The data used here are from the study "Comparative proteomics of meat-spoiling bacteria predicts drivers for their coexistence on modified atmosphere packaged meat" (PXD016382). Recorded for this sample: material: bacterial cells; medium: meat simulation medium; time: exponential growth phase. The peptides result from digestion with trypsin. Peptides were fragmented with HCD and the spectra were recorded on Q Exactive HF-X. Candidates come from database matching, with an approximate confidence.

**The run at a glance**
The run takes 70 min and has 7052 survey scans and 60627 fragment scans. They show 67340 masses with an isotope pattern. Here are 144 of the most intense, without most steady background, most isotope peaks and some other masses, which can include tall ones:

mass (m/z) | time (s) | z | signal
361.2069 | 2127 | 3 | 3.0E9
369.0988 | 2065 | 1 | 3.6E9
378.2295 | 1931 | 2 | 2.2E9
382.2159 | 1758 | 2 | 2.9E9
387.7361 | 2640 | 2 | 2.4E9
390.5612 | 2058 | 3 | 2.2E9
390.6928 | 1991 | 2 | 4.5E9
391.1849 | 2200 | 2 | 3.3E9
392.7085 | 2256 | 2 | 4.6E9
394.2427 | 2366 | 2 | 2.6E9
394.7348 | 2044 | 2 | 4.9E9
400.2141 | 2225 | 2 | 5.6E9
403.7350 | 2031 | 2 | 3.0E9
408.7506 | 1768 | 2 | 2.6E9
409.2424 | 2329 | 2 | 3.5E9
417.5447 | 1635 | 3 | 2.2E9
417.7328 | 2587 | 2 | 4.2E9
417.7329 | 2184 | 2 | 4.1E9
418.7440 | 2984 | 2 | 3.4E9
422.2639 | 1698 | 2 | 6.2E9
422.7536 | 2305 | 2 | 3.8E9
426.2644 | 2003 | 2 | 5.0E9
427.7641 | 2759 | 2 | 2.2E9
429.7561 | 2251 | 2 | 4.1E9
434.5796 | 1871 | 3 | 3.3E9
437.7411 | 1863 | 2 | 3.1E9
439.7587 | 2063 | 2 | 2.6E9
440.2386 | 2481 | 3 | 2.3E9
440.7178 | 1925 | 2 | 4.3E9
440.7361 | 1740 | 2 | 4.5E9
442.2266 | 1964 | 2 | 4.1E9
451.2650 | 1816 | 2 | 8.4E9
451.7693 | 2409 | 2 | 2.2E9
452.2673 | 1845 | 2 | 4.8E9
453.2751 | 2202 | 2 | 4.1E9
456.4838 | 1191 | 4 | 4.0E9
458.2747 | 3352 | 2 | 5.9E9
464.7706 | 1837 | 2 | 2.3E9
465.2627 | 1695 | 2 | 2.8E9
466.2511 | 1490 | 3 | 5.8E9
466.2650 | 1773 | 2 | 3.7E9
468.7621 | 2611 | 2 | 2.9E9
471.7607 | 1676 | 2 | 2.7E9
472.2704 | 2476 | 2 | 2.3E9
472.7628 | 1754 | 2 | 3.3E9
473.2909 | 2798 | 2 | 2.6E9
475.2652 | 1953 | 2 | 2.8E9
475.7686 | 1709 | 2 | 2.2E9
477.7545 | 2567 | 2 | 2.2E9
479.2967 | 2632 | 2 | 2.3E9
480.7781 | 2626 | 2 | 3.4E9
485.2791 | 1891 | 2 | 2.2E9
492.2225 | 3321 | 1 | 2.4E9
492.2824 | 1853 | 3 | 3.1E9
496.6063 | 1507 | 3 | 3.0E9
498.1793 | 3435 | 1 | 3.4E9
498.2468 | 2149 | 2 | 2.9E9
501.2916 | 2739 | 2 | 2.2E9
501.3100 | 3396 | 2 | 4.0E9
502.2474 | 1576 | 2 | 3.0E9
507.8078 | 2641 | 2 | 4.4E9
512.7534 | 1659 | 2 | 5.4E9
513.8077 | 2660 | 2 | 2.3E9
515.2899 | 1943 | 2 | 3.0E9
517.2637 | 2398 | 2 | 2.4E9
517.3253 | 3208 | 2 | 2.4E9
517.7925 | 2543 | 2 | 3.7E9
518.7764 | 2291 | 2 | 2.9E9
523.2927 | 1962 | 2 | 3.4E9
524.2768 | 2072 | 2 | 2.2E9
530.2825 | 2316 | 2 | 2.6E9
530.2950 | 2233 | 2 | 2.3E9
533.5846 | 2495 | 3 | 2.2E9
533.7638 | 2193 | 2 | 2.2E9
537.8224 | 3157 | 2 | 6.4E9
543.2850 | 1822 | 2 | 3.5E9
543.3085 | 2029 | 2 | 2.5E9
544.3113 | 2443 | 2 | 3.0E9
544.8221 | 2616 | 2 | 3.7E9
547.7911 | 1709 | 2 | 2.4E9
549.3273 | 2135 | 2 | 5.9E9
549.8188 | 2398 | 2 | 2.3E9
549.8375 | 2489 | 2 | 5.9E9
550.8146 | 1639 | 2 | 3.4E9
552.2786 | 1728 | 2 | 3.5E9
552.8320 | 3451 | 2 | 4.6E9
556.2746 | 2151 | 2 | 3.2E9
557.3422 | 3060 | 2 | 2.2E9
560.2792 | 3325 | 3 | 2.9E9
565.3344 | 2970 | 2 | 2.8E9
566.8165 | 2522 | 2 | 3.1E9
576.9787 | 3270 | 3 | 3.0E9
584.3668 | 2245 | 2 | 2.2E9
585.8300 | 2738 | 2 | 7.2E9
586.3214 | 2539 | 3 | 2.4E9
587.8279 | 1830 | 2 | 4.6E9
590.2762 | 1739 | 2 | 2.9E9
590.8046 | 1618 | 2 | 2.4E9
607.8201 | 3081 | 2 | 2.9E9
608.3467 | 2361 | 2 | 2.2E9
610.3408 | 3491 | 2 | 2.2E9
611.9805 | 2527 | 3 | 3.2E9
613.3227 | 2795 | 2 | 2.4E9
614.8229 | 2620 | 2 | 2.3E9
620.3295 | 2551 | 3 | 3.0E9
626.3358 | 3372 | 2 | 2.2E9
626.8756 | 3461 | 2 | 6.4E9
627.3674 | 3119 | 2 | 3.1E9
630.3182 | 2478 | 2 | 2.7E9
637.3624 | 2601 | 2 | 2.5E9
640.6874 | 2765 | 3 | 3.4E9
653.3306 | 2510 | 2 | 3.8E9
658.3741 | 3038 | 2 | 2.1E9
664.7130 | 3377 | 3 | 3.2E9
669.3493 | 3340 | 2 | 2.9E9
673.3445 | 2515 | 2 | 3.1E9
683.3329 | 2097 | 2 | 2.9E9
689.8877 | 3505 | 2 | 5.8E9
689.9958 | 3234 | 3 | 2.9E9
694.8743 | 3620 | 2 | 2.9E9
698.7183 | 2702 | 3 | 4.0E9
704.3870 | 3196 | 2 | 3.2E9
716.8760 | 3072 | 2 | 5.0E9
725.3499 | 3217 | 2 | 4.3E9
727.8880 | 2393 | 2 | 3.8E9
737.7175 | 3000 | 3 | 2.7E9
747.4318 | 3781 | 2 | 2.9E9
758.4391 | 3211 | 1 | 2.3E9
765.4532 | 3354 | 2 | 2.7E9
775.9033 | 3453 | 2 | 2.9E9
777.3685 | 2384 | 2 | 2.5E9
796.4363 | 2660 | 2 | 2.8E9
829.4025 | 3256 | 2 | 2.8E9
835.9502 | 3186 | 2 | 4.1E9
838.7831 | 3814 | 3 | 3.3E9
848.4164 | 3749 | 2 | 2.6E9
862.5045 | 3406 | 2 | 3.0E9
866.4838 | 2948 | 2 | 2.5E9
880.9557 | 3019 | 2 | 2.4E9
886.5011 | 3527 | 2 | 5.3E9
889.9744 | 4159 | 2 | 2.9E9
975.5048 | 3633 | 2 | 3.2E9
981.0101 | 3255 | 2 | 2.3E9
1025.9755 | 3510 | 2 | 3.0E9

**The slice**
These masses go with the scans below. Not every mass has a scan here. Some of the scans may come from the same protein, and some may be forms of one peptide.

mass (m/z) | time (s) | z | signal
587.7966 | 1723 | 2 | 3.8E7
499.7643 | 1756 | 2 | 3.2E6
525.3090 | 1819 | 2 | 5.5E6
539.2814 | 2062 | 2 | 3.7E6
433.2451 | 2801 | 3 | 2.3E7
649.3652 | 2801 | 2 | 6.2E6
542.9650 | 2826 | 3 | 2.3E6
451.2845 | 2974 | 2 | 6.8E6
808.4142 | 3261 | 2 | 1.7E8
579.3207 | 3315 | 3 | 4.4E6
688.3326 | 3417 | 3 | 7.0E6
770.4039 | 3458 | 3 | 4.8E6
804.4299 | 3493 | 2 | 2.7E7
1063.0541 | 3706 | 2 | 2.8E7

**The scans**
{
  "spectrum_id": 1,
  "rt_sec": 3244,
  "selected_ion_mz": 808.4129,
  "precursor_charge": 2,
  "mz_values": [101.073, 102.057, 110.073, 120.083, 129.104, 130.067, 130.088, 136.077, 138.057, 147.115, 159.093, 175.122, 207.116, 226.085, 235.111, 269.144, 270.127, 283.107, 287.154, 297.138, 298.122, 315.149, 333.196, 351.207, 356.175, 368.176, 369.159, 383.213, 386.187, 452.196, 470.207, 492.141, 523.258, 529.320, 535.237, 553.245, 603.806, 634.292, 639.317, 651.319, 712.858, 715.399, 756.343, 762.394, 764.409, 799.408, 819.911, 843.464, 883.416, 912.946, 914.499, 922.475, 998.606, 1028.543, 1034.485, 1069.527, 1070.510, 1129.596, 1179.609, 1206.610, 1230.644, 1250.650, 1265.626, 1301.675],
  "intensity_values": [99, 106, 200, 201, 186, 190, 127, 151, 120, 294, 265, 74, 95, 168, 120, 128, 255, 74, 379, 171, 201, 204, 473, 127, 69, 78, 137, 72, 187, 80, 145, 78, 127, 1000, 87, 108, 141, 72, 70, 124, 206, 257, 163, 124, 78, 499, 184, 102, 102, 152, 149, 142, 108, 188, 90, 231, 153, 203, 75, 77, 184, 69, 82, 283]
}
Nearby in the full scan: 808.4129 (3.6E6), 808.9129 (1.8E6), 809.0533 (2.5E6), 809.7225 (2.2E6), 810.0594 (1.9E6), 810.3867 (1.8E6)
Hits:
- QWATTNAQWPVWK (confidence 99%)
Protein: ClbS/DfsB family four-helix bundle protein (KII88_02030, A0AB35FXP1)
Explained peaks: 147.115 y1 +K, 333.196 y2 +W, 529.320 y4 +PV, 715.399 y5 +W, 843.464 y6 +Q, 914.499 y7 +A, 1028.543 y8 +N, 1129.596 y9 +T, 1230.644 y10 +T, 1301.675 y11 +A, 315.149 b2 +QW, 386.187 b3 +A, 129.104 y1-H2O, 130.088 y1-NH3, 297.138 b2-H2O, 298.122 b2-NH3, 368.176 b3-H2O, 369.159 b3-NH3, 470.207 b4-NH3, 756.343 b7-NH3, 883.416 b8-H2O, 1265.626 b11-H2O, 101.073 a1, 287.154 a2, 799.408 p-H2O++, 383.213 WPV internal, 159.093 imm W

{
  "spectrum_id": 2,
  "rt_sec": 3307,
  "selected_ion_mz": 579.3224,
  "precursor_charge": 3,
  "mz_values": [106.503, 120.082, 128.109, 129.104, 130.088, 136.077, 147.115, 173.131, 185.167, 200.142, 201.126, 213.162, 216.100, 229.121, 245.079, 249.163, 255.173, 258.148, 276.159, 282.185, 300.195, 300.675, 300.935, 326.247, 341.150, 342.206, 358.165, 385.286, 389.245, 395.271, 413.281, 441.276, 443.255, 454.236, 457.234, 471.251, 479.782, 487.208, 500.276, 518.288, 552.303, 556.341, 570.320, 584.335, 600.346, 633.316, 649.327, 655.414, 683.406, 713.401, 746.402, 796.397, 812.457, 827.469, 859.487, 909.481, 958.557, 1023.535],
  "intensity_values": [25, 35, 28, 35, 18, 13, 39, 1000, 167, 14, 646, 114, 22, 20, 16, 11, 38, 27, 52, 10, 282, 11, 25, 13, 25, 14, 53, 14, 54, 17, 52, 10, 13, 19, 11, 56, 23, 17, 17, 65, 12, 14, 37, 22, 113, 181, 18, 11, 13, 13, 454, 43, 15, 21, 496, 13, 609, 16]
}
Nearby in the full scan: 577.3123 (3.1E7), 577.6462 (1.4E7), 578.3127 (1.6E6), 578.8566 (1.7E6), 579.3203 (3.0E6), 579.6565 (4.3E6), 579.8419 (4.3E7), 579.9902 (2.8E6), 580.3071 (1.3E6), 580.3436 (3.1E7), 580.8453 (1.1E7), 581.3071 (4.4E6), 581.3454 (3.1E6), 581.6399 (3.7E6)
Hits:
- KYIDEFINIPNELK (confidence 85%)
Protein: ClbS/DfsB family four-helix bundle protein (KII88_02030, A0AB35FXP1)
Explained peaks: 147.115 y1 +K, 389.245 y3 +EL, 600.346 y5 +PN, 300.675 y5++, 827.469 y7 +NI, 649.327 b5, 796.397 b6 +F, 909.481 b7 +I, 1023.535 b8 +N, 129.104 y1-H2O, 130.088 y1-NH3, 120.082 imm F, 136.077 imm Y

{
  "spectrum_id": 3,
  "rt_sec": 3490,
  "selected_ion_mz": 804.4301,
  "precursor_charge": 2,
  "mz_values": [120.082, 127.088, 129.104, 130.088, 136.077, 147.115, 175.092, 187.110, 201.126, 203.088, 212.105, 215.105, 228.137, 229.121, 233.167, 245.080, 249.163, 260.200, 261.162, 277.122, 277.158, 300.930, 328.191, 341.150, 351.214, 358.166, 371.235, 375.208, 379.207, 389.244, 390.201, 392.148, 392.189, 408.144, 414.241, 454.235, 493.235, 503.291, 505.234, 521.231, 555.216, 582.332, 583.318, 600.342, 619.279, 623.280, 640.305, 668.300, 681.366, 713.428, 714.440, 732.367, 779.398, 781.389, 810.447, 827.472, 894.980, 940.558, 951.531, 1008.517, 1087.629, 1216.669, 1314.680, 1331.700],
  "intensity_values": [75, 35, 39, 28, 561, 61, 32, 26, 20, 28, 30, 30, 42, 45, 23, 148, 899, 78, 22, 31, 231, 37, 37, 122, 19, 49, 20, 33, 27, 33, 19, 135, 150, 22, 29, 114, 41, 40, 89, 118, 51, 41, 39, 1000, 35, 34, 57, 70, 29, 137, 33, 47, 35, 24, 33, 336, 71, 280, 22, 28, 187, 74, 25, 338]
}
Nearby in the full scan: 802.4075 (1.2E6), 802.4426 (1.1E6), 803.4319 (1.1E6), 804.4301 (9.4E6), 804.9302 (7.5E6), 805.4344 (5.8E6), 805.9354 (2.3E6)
Relative to scan 2, the neutral mass is about 128.10 Da lighter. The peaks in common include that scan's y1, y3, y5 and y7. Moved by the same mass: that scan's b5 to 521.231 (b4 here), b6 to 668.300 (b5 here), b7 to 781.389 (b6 here).
Hits:
- YIDEFINIPNELK (confidence 99%)
Protein: ClbS/DfsB family four-helix bundle protein (KII88_02030, A0AB35FXP1)
Explained peaks: 147.115 y1 +K, 260.200 y2 +L, 389.244 y3 +E, 503.291 y4 +N, 600.342 y5 +P, 713.428 y6 +I, 827.472 y7 +N, 414.241 y7++, 940.558 y8 +I, 1087.629 y9 +F, 1216.669 y10 +E, 1331.700 y11 +D, 277.158 b2 +YI, 392.189 b3 +D, 521.231 b4 +E, 668.300 b5 +F, 781.389 b6 +I, 1008.517 b8 +NI, 129.104 y1-H2O, 130.088 y1-NH3, 371.235 y3-H2O, 582.332 y5-H2O, 583.318 y5-NH3, 810.447 y7-NH3, 1314.680 y11-NH3, 249.163 a2, 493.235 a4, 640.305 a5, 201.126 ID-CO internal, 212.105 PN internal, 228.137 IN internal, 229.121 ID internal, 233.167 FI-CO internal, 245.080 DE internal, 261.162 FI internal, 277.122 EF internal, 341.150 PNE internal, 358.166 IDE internal, 375.208 FIN internal, 392.148 DEF internal, 454.235 IPNE internal, 505.234 IDEF internal, 120.082 imm F, 136.077 imm Y

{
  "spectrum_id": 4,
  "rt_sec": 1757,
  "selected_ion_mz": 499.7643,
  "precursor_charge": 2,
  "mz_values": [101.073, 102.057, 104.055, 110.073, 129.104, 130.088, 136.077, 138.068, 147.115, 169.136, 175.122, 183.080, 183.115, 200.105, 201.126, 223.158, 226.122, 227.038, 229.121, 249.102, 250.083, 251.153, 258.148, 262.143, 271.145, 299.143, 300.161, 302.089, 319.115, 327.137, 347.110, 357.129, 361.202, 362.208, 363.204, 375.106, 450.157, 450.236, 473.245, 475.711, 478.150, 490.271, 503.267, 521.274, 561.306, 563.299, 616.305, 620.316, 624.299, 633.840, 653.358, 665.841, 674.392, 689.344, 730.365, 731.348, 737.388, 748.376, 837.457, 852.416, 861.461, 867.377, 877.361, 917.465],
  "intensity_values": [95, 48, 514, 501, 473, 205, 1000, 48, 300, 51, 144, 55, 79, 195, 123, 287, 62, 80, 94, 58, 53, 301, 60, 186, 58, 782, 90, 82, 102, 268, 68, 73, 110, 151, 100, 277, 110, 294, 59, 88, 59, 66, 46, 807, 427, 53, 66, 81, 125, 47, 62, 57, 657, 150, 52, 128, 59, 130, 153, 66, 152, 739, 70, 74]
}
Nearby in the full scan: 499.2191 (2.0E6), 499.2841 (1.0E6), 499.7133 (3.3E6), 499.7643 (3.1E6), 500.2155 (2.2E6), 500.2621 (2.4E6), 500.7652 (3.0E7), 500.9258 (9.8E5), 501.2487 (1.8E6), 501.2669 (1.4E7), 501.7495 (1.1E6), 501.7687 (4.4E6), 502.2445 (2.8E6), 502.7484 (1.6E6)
Hits:
- HLQGGMLDK (confidence 99%)
Protein: DedA family protein (KII88_03310, A0AB35FY74)
Explained peaks: 147.115 y1 +K, 262.143 y2 +D, 563.299 y5 +GML, 620.316 y6 +G, 748.376 y7 +Q, 861.461 y8 +L, 251.153 b2 +HL, 624.299 b6, 737.388 b7 +L, 852.416 b8 +D, 129.104 y1-H2O, 130.088 y1-NH3, 730.365 y7-H2O, 731.348 y7-NH3, 361.202 b3-H2O, 223.158 a2, 101.073 imm Q, 104.055 imm M, 110.073 imm H

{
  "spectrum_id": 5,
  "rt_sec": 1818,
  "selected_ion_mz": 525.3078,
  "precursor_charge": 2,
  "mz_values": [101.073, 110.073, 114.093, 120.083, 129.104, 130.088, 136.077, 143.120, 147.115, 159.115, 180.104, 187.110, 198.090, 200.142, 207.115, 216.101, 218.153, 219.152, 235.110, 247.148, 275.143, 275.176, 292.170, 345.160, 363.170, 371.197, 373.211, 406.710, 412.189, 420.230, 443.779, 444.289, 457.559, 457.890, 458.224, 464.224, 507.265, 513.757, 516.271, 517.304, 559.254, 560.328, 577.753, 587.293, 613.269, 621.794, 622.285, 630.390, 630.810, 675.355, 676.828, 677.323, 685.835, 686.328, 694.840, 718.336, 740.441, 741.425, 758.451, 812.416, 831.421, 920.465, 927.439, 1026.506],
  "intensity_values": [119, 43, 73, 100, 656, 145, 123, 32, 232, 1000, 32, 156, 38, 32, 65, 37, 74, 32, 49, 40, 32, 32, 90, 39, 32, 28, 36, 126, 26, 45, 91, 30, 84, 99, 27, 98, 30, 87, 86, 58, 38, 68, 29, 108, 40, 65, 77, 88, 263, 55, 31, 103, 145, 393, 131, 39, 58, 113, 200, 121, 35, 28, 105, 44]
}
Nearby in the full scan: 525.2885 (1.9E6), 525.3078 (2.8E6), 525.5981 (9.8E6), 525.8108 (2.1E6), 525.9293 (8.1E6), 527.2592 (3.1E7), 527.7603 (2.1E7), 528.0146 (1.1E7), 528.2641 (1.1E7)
Hits:
- YKQLEQLK (confidence 50%)
- YKQIEQLK (confidence 50%)
Protein: MarR family transcriptional regulator (KII88_04910, A0AB35FZ44)
Explained peaks (first sequence): 147.115 y1 +K, 517.304 y4 +EQL, 630.390 y5 +L, 758.451 y6 +Q, 443.779 y7++ +K, 292.170 b2 +YK, 420.230 b3 +Q, 129.104 y1-H2O, 130.088 y1-NH3, 740.441 y6-H2O, 741.425 y6-NH3, 275.143 b2-NH3, 371.197 QLE internal, 101.073 imm Q, 136.077 imm Y
Likely also present: SVQSFVDHDREGAK (3+), giving 187.110 b2, 218.153 y2, 275.176 y3, 675.355 y6, 812.416 y7, 927.439 y8, 1026.506 y9

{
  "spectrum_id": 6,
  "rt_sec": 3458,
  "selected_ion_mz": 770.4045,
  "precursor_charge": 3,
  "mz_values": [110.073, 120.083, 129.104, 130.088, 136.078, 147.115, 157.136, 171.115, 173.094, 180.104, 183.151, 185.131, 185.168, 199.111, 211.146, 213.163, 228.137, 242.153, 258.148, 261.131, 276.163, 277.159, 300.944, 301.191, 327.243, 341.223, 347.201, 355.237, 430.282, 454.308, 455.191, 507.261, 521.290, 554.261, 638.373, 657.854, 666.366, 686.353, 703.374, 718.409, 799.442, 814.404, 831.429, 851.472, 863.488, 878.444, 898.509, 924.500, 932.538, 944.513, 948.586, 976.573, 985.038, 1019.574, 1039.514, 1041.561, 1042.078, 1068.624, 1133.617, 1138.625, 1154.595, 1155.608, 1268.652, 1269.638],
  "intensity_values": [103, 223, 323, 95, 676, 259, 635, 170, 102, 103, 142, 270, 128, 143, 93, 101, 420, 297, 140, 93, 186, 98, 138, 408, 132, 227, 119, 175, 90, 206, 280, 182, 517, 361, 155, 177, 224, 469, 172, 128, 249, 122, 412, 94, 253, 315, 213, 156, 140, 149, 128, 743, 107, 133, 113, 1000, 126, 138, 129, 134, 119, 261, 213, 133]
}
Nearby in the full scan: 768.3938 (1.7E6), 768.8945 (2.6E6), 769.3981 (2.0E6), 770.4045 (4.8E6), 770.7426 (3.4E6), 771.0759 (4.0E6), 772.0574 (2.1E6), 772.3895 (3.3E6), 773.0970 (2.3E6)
Hits:
- MWHVPNLYLNPLQEQVAEK (confidence 99%)
Protein: Aminotransferase class III-fold pyridoxal phosphate-dependent enzyme (KII88_00175, A0AB35FW57)
Explained peaks: 147.115 y1 +K, 347.201 y3 +AE, 703.374 y6 +EQV, 831.429 y7 +Q, 944.513 y8 +L, 1041.561 y9 +P, 521.290 y9++, 1155.608 y10 +N, 455.191 b3 +MWH, 554.261 b4 +V, 878.444 b7 +PNL, 1154.595 b9 +YL, 1268.652 b10 +N, 129.104 y1-H2O, 130.088 y1-NH3, 258.148 y2-H2O, 814.404 y7-NH3, 110.073 imm H, 136.078 imm Y

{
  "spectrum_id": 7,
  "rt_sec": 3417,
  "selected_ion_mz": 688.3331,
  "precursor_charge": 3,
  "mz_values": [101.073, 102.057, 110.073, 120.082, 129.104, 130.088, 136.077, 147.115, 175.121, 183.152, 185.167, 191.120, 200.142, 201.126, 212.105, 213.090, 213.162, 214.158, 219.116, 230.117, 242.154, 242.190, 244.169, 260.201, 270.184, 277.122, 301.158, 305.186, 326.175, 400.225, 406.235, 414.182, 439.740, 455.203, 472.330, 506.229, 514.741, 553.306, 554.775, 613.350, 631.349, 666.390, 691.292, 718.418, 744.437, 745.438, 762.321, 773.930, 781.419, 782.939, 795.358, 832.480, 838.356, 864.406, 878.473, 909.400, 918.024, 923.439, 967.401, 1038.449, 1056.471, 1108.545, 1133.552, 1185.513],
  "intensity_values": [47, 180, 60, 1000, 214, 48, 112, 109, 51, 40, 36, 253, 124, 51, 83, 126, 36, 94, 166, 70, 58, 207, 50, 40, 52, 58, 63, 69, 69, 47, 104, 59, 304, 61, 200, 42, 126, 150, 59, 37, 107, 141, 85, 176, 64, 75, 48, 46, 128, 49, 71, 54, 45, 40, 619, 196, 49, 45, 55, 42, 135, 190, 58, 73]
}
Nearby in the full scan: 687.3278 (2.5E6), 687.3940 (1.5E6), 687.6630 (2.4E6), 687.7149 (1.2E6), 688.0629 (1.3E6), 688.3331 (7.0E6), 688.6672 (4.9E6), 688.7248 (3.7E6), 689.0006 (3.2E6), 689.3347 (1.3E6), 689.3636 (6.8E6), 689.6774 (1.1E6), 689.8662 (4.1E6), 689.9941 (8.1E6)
Hits:
- FAFEHYNFEPDIFTSAK (confidence 99%)
Protein: Aminotransferase class III-fold pyridoxal phosphate-dependent enzyme (KII88_00175, A0AB35FW57)
Explained peaks: 147.115 y1 +K, 305.186 y3 +SA, 406.235 y4 +T, 553.306 y5 +F, 666.390 y6 +I, 781.419 y7 +D, 878.473 y8 +P, 439.740 y8++, 219.116 b2 +FA, 795.358 b6, 909.400 b7 +N, 455.203 b7++, 1056.471 b8 +F, 1185.513 b9 +E, 129.104 y1-H2O, 130.088 y1-NH3, 200.142 y2-H2O, 201.126 y2-NH3, 191.120 a2, 213.090 PD internal, 277.122 FE internal, 326.175 PDI internal, 414.182 FEH internal, 102.057 imm E, 110.073 imm H, 120.082 imm F, 136.077 imm Y

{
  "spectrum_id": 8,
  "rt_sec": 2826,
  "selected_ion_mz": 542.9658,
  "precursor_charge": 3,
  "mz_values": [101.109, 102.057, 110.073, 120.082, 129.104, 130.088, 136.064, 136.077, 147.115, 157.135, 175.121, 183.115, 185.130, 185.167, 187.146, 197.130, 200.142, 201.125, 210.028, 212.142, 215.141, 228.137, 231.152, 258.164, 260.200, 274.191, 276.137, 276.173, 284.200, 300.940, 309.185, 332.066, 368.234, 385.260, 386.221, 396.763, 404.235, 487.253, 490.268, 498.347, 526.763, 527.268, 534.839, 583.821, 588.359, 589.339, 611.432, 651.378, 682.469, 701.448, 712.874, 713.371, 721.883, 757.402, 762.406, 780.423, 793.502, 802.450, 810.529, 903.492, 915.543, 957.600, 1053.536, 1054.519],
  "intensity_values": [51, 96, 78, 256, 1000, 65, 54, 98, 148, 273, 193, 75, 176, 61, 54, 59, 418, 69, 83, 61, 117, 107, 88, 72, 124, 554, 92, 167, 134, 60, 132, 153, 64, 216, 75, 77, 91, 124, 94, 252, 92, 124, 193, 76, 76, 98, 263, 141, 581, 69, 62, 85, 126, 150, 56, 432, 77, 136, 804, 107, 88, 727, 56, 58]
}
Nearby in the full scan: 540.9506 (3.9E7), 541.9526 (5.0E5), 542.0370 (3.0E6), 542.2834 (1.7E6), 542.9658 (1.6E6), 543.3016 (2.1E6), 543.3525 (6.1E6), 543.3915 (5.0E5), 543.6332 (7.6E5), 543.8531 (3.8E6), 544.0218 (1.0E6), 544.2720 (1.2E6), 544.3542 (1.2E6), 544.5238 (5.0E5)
Hits:
- LAEFNHLNVVTDVR (confidence 99%)
Protein: Aminotransferase class III-fold pyridoxal phosphate-dependent enzyme (KII88_00175, A0AB35FW57)
Explained peaks: 175.121 y1 +R, 274.191 y2 +V, 490.268 y4 +TD, 589.339 y5 +V, 802.450 y7 +NV, 915.543 y8 +L, 583.821 y10++ +NH, 721.883 y12++ +EF, 757.402 y13++ +A, 185.130 b2 +LA, 712.874 y12-H2O++, 713.371 y12-NH3++, 157.135 a2, 102.057 imm E, 110.073 imm H, 120.082 imm F
Likely also present: KFQAILPLR (2+), giving 276.173 b2, 385.260 y3, 404.235 b3, 498.347 y4, 588.359 b5, 611.432 y5, 682.469 y6, 810.529 y7, 957.600 y8

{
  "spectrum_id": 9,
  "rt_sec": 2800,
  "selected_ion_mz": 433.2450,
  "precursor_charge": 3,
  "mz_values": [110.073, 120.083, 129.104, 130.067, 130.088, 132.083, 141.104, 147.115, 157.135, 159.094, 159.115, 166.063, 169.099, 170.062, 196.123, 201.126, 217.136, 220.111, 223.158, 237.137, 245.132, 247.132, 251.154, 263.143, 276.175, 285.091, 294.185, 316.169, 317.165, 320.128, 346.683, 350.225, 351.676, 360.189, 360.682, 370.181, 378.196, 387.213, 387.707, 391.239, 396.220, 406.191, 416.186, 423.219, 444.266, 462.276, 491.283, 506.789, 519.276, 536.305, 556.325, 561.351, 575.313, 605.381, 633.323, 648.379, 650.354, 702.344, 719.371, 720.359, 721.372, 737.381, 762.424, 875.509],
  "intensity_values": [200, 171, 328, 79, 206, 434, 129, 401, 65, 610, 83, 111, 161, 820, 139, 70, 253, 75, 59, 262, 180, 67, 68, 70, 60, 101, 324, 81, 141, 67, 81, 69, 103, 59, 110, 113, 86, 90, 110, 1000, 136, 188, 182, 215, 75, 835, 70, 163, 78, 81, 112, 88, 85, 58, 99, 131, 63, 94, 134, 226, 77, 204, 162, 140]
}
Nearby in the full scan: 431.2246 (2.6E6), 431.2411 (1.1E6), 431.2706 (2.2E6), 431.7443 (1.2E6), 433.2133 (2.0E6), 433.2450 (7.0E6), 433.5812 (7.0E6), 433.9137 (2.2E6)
Hits:
- WVHINSVAPFK (confidence 99%)
Protein: ClbS/DfsB family four-helix bundle protein (KII88_02030, A0AB35FXP1)
Explained peaks: 147.115 y1 +K, 294.185 y2 +F, 391.239 y3 +P, 196.123 y3++, 462.276 y4 +A, 561.351 y5 +V, 648.379 y6 +S, 762.424 y7 +N, 875.509 y8 +I, 506.789 y9++ +H, 556.325 y10++ +V, 423.219 b3 +WVH, 536.305 b4 +I, 650.354 b5 +N, 737.381 b6 +S, 129.104 y1-H2O, 130.088 y1-NH3, 276.175 y2-H2O, 444.266 y4-H2O, 633.323 b5-NH3, 317.165 b5-NH3++, 719.371 b6-H2O, 720.359 b6-NH3, 360.189 b6-H2O++, 360.682 b6-NH3++, 141.104 AP-CO internal, 169.099 AP internal, 217.136 PF-CO internal, 223.158 HI-CO internal, 237.137 VH internal, 245.132 PF internal, 251.154 HI internal, 316.169 APF internal, 350.225 VHI internal, 110.073 imm H, 120.083 imm F, 159.094 imm W

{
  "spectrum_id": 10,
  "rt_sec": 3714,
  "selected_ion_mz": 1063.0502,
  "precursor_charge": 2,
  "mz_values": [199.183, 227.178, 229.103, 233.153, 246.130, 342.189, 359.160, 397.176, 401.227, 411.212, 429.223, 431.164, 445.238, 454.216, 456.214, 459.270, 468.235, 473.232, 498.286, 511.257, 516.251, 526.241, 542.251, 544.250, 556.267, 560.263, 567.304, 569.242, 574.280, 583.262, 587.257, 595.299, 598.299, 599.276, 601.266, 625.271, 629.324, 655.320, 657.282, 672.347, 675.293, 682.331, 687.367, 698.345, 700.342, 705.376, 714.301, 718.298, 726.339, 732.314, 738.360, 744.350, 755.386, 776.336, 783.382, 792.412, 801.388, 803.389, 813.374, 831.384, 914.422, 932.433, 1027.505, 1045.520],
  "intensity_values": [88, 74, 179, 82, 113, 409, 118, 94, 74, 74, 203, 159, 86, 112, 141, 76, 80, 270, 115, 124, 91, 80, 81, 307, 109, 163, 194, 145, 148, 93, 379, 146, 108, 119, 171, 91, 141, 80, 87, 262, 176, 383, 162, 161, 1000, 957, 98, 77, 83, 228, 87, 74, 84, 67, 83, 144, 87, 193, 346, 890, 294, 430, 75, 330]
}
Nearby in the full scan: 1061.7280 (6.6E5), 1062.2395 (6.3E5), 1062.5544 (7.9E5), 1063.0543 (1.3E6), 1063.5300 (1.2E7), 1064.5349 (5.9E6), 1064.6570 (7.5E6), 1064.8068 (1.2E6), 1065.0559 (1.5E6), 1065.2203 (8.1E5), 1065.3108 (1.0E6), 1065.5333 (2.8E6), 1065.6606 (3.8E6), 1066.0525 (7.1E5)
Hits:
- DNGIFEKLPENIRNFYR (confidence 25%)
- ILSDYSDDDITNLVQLATK with an M+1 precursor (confidence 20%)
- ILSDYSDDDITN[+0.9840]LVQLATK (confidence 5%)
Explained peaks (first sequence): 755.386 y5, 738.360 y5-NH3

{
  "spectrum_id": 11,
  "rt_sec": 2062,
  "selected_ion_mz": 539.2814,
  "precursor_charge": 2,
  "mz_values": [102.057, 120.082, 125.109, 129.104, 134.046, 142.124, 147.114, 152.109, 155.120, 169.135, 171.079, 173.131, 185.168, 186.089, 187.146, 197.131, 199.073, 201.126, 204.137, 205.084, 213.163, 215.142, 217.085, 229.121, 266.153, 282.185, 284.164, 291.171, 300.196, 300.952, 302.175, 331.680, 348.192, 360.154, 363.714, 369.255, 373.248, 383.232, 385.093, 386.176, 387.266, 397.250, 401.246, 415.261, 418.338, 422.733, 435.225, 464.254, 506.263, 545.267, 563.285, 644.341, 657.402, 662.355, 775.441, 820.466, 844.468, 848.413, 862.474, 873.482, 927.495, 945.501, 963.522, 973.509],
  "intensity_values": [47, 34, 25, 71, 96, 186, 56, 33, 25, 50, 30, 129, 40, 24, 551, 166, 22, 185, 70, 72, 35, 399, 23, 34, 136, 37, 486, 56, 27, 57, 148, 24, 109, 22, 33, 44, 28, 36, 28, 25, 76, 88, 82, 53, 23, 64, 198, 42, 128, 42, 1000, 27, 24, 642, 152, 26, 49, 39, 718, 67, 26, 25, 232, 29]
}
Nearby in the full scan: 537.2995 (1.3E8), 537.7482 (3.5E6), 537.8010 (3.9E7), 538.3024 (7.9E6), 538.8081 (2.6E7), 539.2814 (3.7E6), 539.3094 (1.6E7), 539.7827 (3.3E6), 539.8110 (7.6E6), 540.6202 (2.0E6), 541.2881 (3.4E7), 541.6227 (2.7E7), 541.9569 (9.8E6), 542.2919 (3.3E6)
Hits: none found

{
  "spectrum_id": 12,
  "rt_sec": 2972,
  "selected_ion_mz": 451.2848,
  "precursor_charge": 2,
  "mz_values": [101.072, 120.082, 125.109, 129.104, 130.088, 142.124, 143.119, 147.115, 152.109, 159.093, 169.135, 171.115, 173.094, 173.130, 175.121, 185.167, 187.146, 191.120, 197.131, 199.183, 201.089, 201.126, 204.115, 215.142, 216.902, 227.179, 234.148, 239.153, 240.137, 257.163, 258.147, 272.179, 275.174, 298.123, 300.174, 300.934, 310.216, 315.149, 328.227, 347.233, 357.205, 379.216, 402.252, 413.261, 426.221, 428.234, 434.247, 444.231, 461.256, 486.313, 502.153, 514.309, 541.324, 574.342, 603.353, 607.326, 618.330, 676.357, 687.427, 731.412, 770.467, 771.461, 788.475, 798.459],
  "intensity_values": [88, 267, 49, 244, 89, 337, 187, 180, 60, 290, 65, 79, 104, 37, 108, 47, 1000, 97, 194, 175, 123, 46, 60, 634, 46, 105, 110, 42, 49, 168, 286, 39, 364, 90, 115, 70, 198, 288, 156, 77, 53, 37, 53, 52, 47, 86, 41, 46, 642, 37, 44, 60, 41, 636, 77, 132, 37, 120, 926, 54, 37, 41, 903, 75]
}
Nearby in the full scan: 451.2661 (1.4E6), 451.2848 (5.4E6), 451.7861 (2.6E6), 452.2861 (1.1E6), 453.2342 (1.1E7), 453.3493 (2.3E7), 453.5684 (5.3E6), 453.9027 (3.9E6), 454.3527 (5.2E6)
Hits:
- ITILWQK (confidence 99%)
Protein: a variant or close relative of Aminotransferase class III-fold pyridoxal phosphate-dependent enzyme (KII88_00175, A0AB35FW57)
Explained peaks: 147.115 y1 +K, 275.174 y2 +Q, 461.256 y3 +W, 574.342 y4 +L, 687.427 y5 +I, 788.475 y6 +T, 215.142 b2 +IT, 328.227 b3 +I, 129.104 y1-H2O, 130.088 y1-NH3, 257.163 y2-H2O, 258.147 y2-NH3, 444.231 y3-NH3, 770.467 y6-H2O, 197.131 b2-H2O, 310.216 b3-H2O, 187.146 a2, 199.183 IL-CO internal, 227.179 IL internal, 272.179 LW-CO internal, 300.174 LW internal, 315.149 WQ internal, 413.261 ILW internal, 428.234 LWQ internal, 514.309 TILW internal, 541.324 ILWQ internal, 101.072 imm Q, 159.093 imm W

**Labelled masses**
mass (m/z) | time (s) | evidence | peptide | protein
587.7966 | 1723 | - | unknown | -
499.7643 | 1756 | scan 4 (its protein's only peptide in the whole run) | HLQGGMLDK | DedA family protein (A0AB35FY74) (rests on one peptide)
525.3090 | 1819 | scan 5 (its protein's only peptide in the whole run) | YKQLEQLK (I or L uncertain) | MarR family transcriptional regulator (A0AB35FZ44) (rests on one peptide)
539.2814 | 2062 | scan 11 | unknown | -
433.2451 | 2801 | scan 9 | WVHINSVAPFK | ClbS/DfsB family four-helix bundle protein (A0AB35FXP1)
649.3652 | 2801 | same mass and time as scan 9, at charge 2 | WVHINSVAPFK | ClbS/DfsB family four-helix bundle protein (A0AB35FXP1)
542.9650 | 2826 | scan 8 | LAEFNHLNVVTDVR | Aminotransferase class III-fold pyridoxal phosphate-dependent enzyme (A0AB35FW57)
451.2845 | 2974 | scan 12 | ITILWQK | a variant or close relative of Aminotransferase class III-fold pyridoxal phosphate-dependent enzyme (A0AB35FW57)
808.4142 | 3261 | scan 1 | QWATTNAQWPVWK | ClbS/DfsB family four-helix bundle protein (A0AB35FXP1)
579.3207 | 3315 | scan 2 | KYIDEFINIPNELK | ClbS/DfsB family four-helix bundle protein (A0AB35FXP1)
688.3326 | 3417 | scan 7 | FAFEHYNFEPDIFTSAK | Aminotransferase class III-fold pyridoxal phosphate-dependent enzyme (A0AB35FW57)
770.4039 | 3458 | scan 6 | MWHVPNLYLNPLQEQVAEK | Aminotransferase class III-fold pyridoxal phosphate-dependent enzyme (A0AB35FW57)
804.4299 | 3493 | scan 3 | YIDEFINIPNELK | ClbS/DfsB family four-helix bundle protein (A0AB35FXP1)
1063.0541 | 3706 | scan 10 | DNGIFEKLPENIRNFYR (only a guess) | -

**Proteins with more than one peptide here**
- Scans 1, 2, 3 and 9: 4 peptides of ClbS/DfsB family four-helix bundle protein (KII88_02030, A0AB35FXP1). These scans cover residues 20-33 and 132-155 of its 175 residues.
- Scans 6, 7, 8 and 12: 4 peptides of Aminotransferase class III-fold pyridoxal phosphate-dependent enzyme (KII88_00175, A0AB35FW57) or of its close relatives.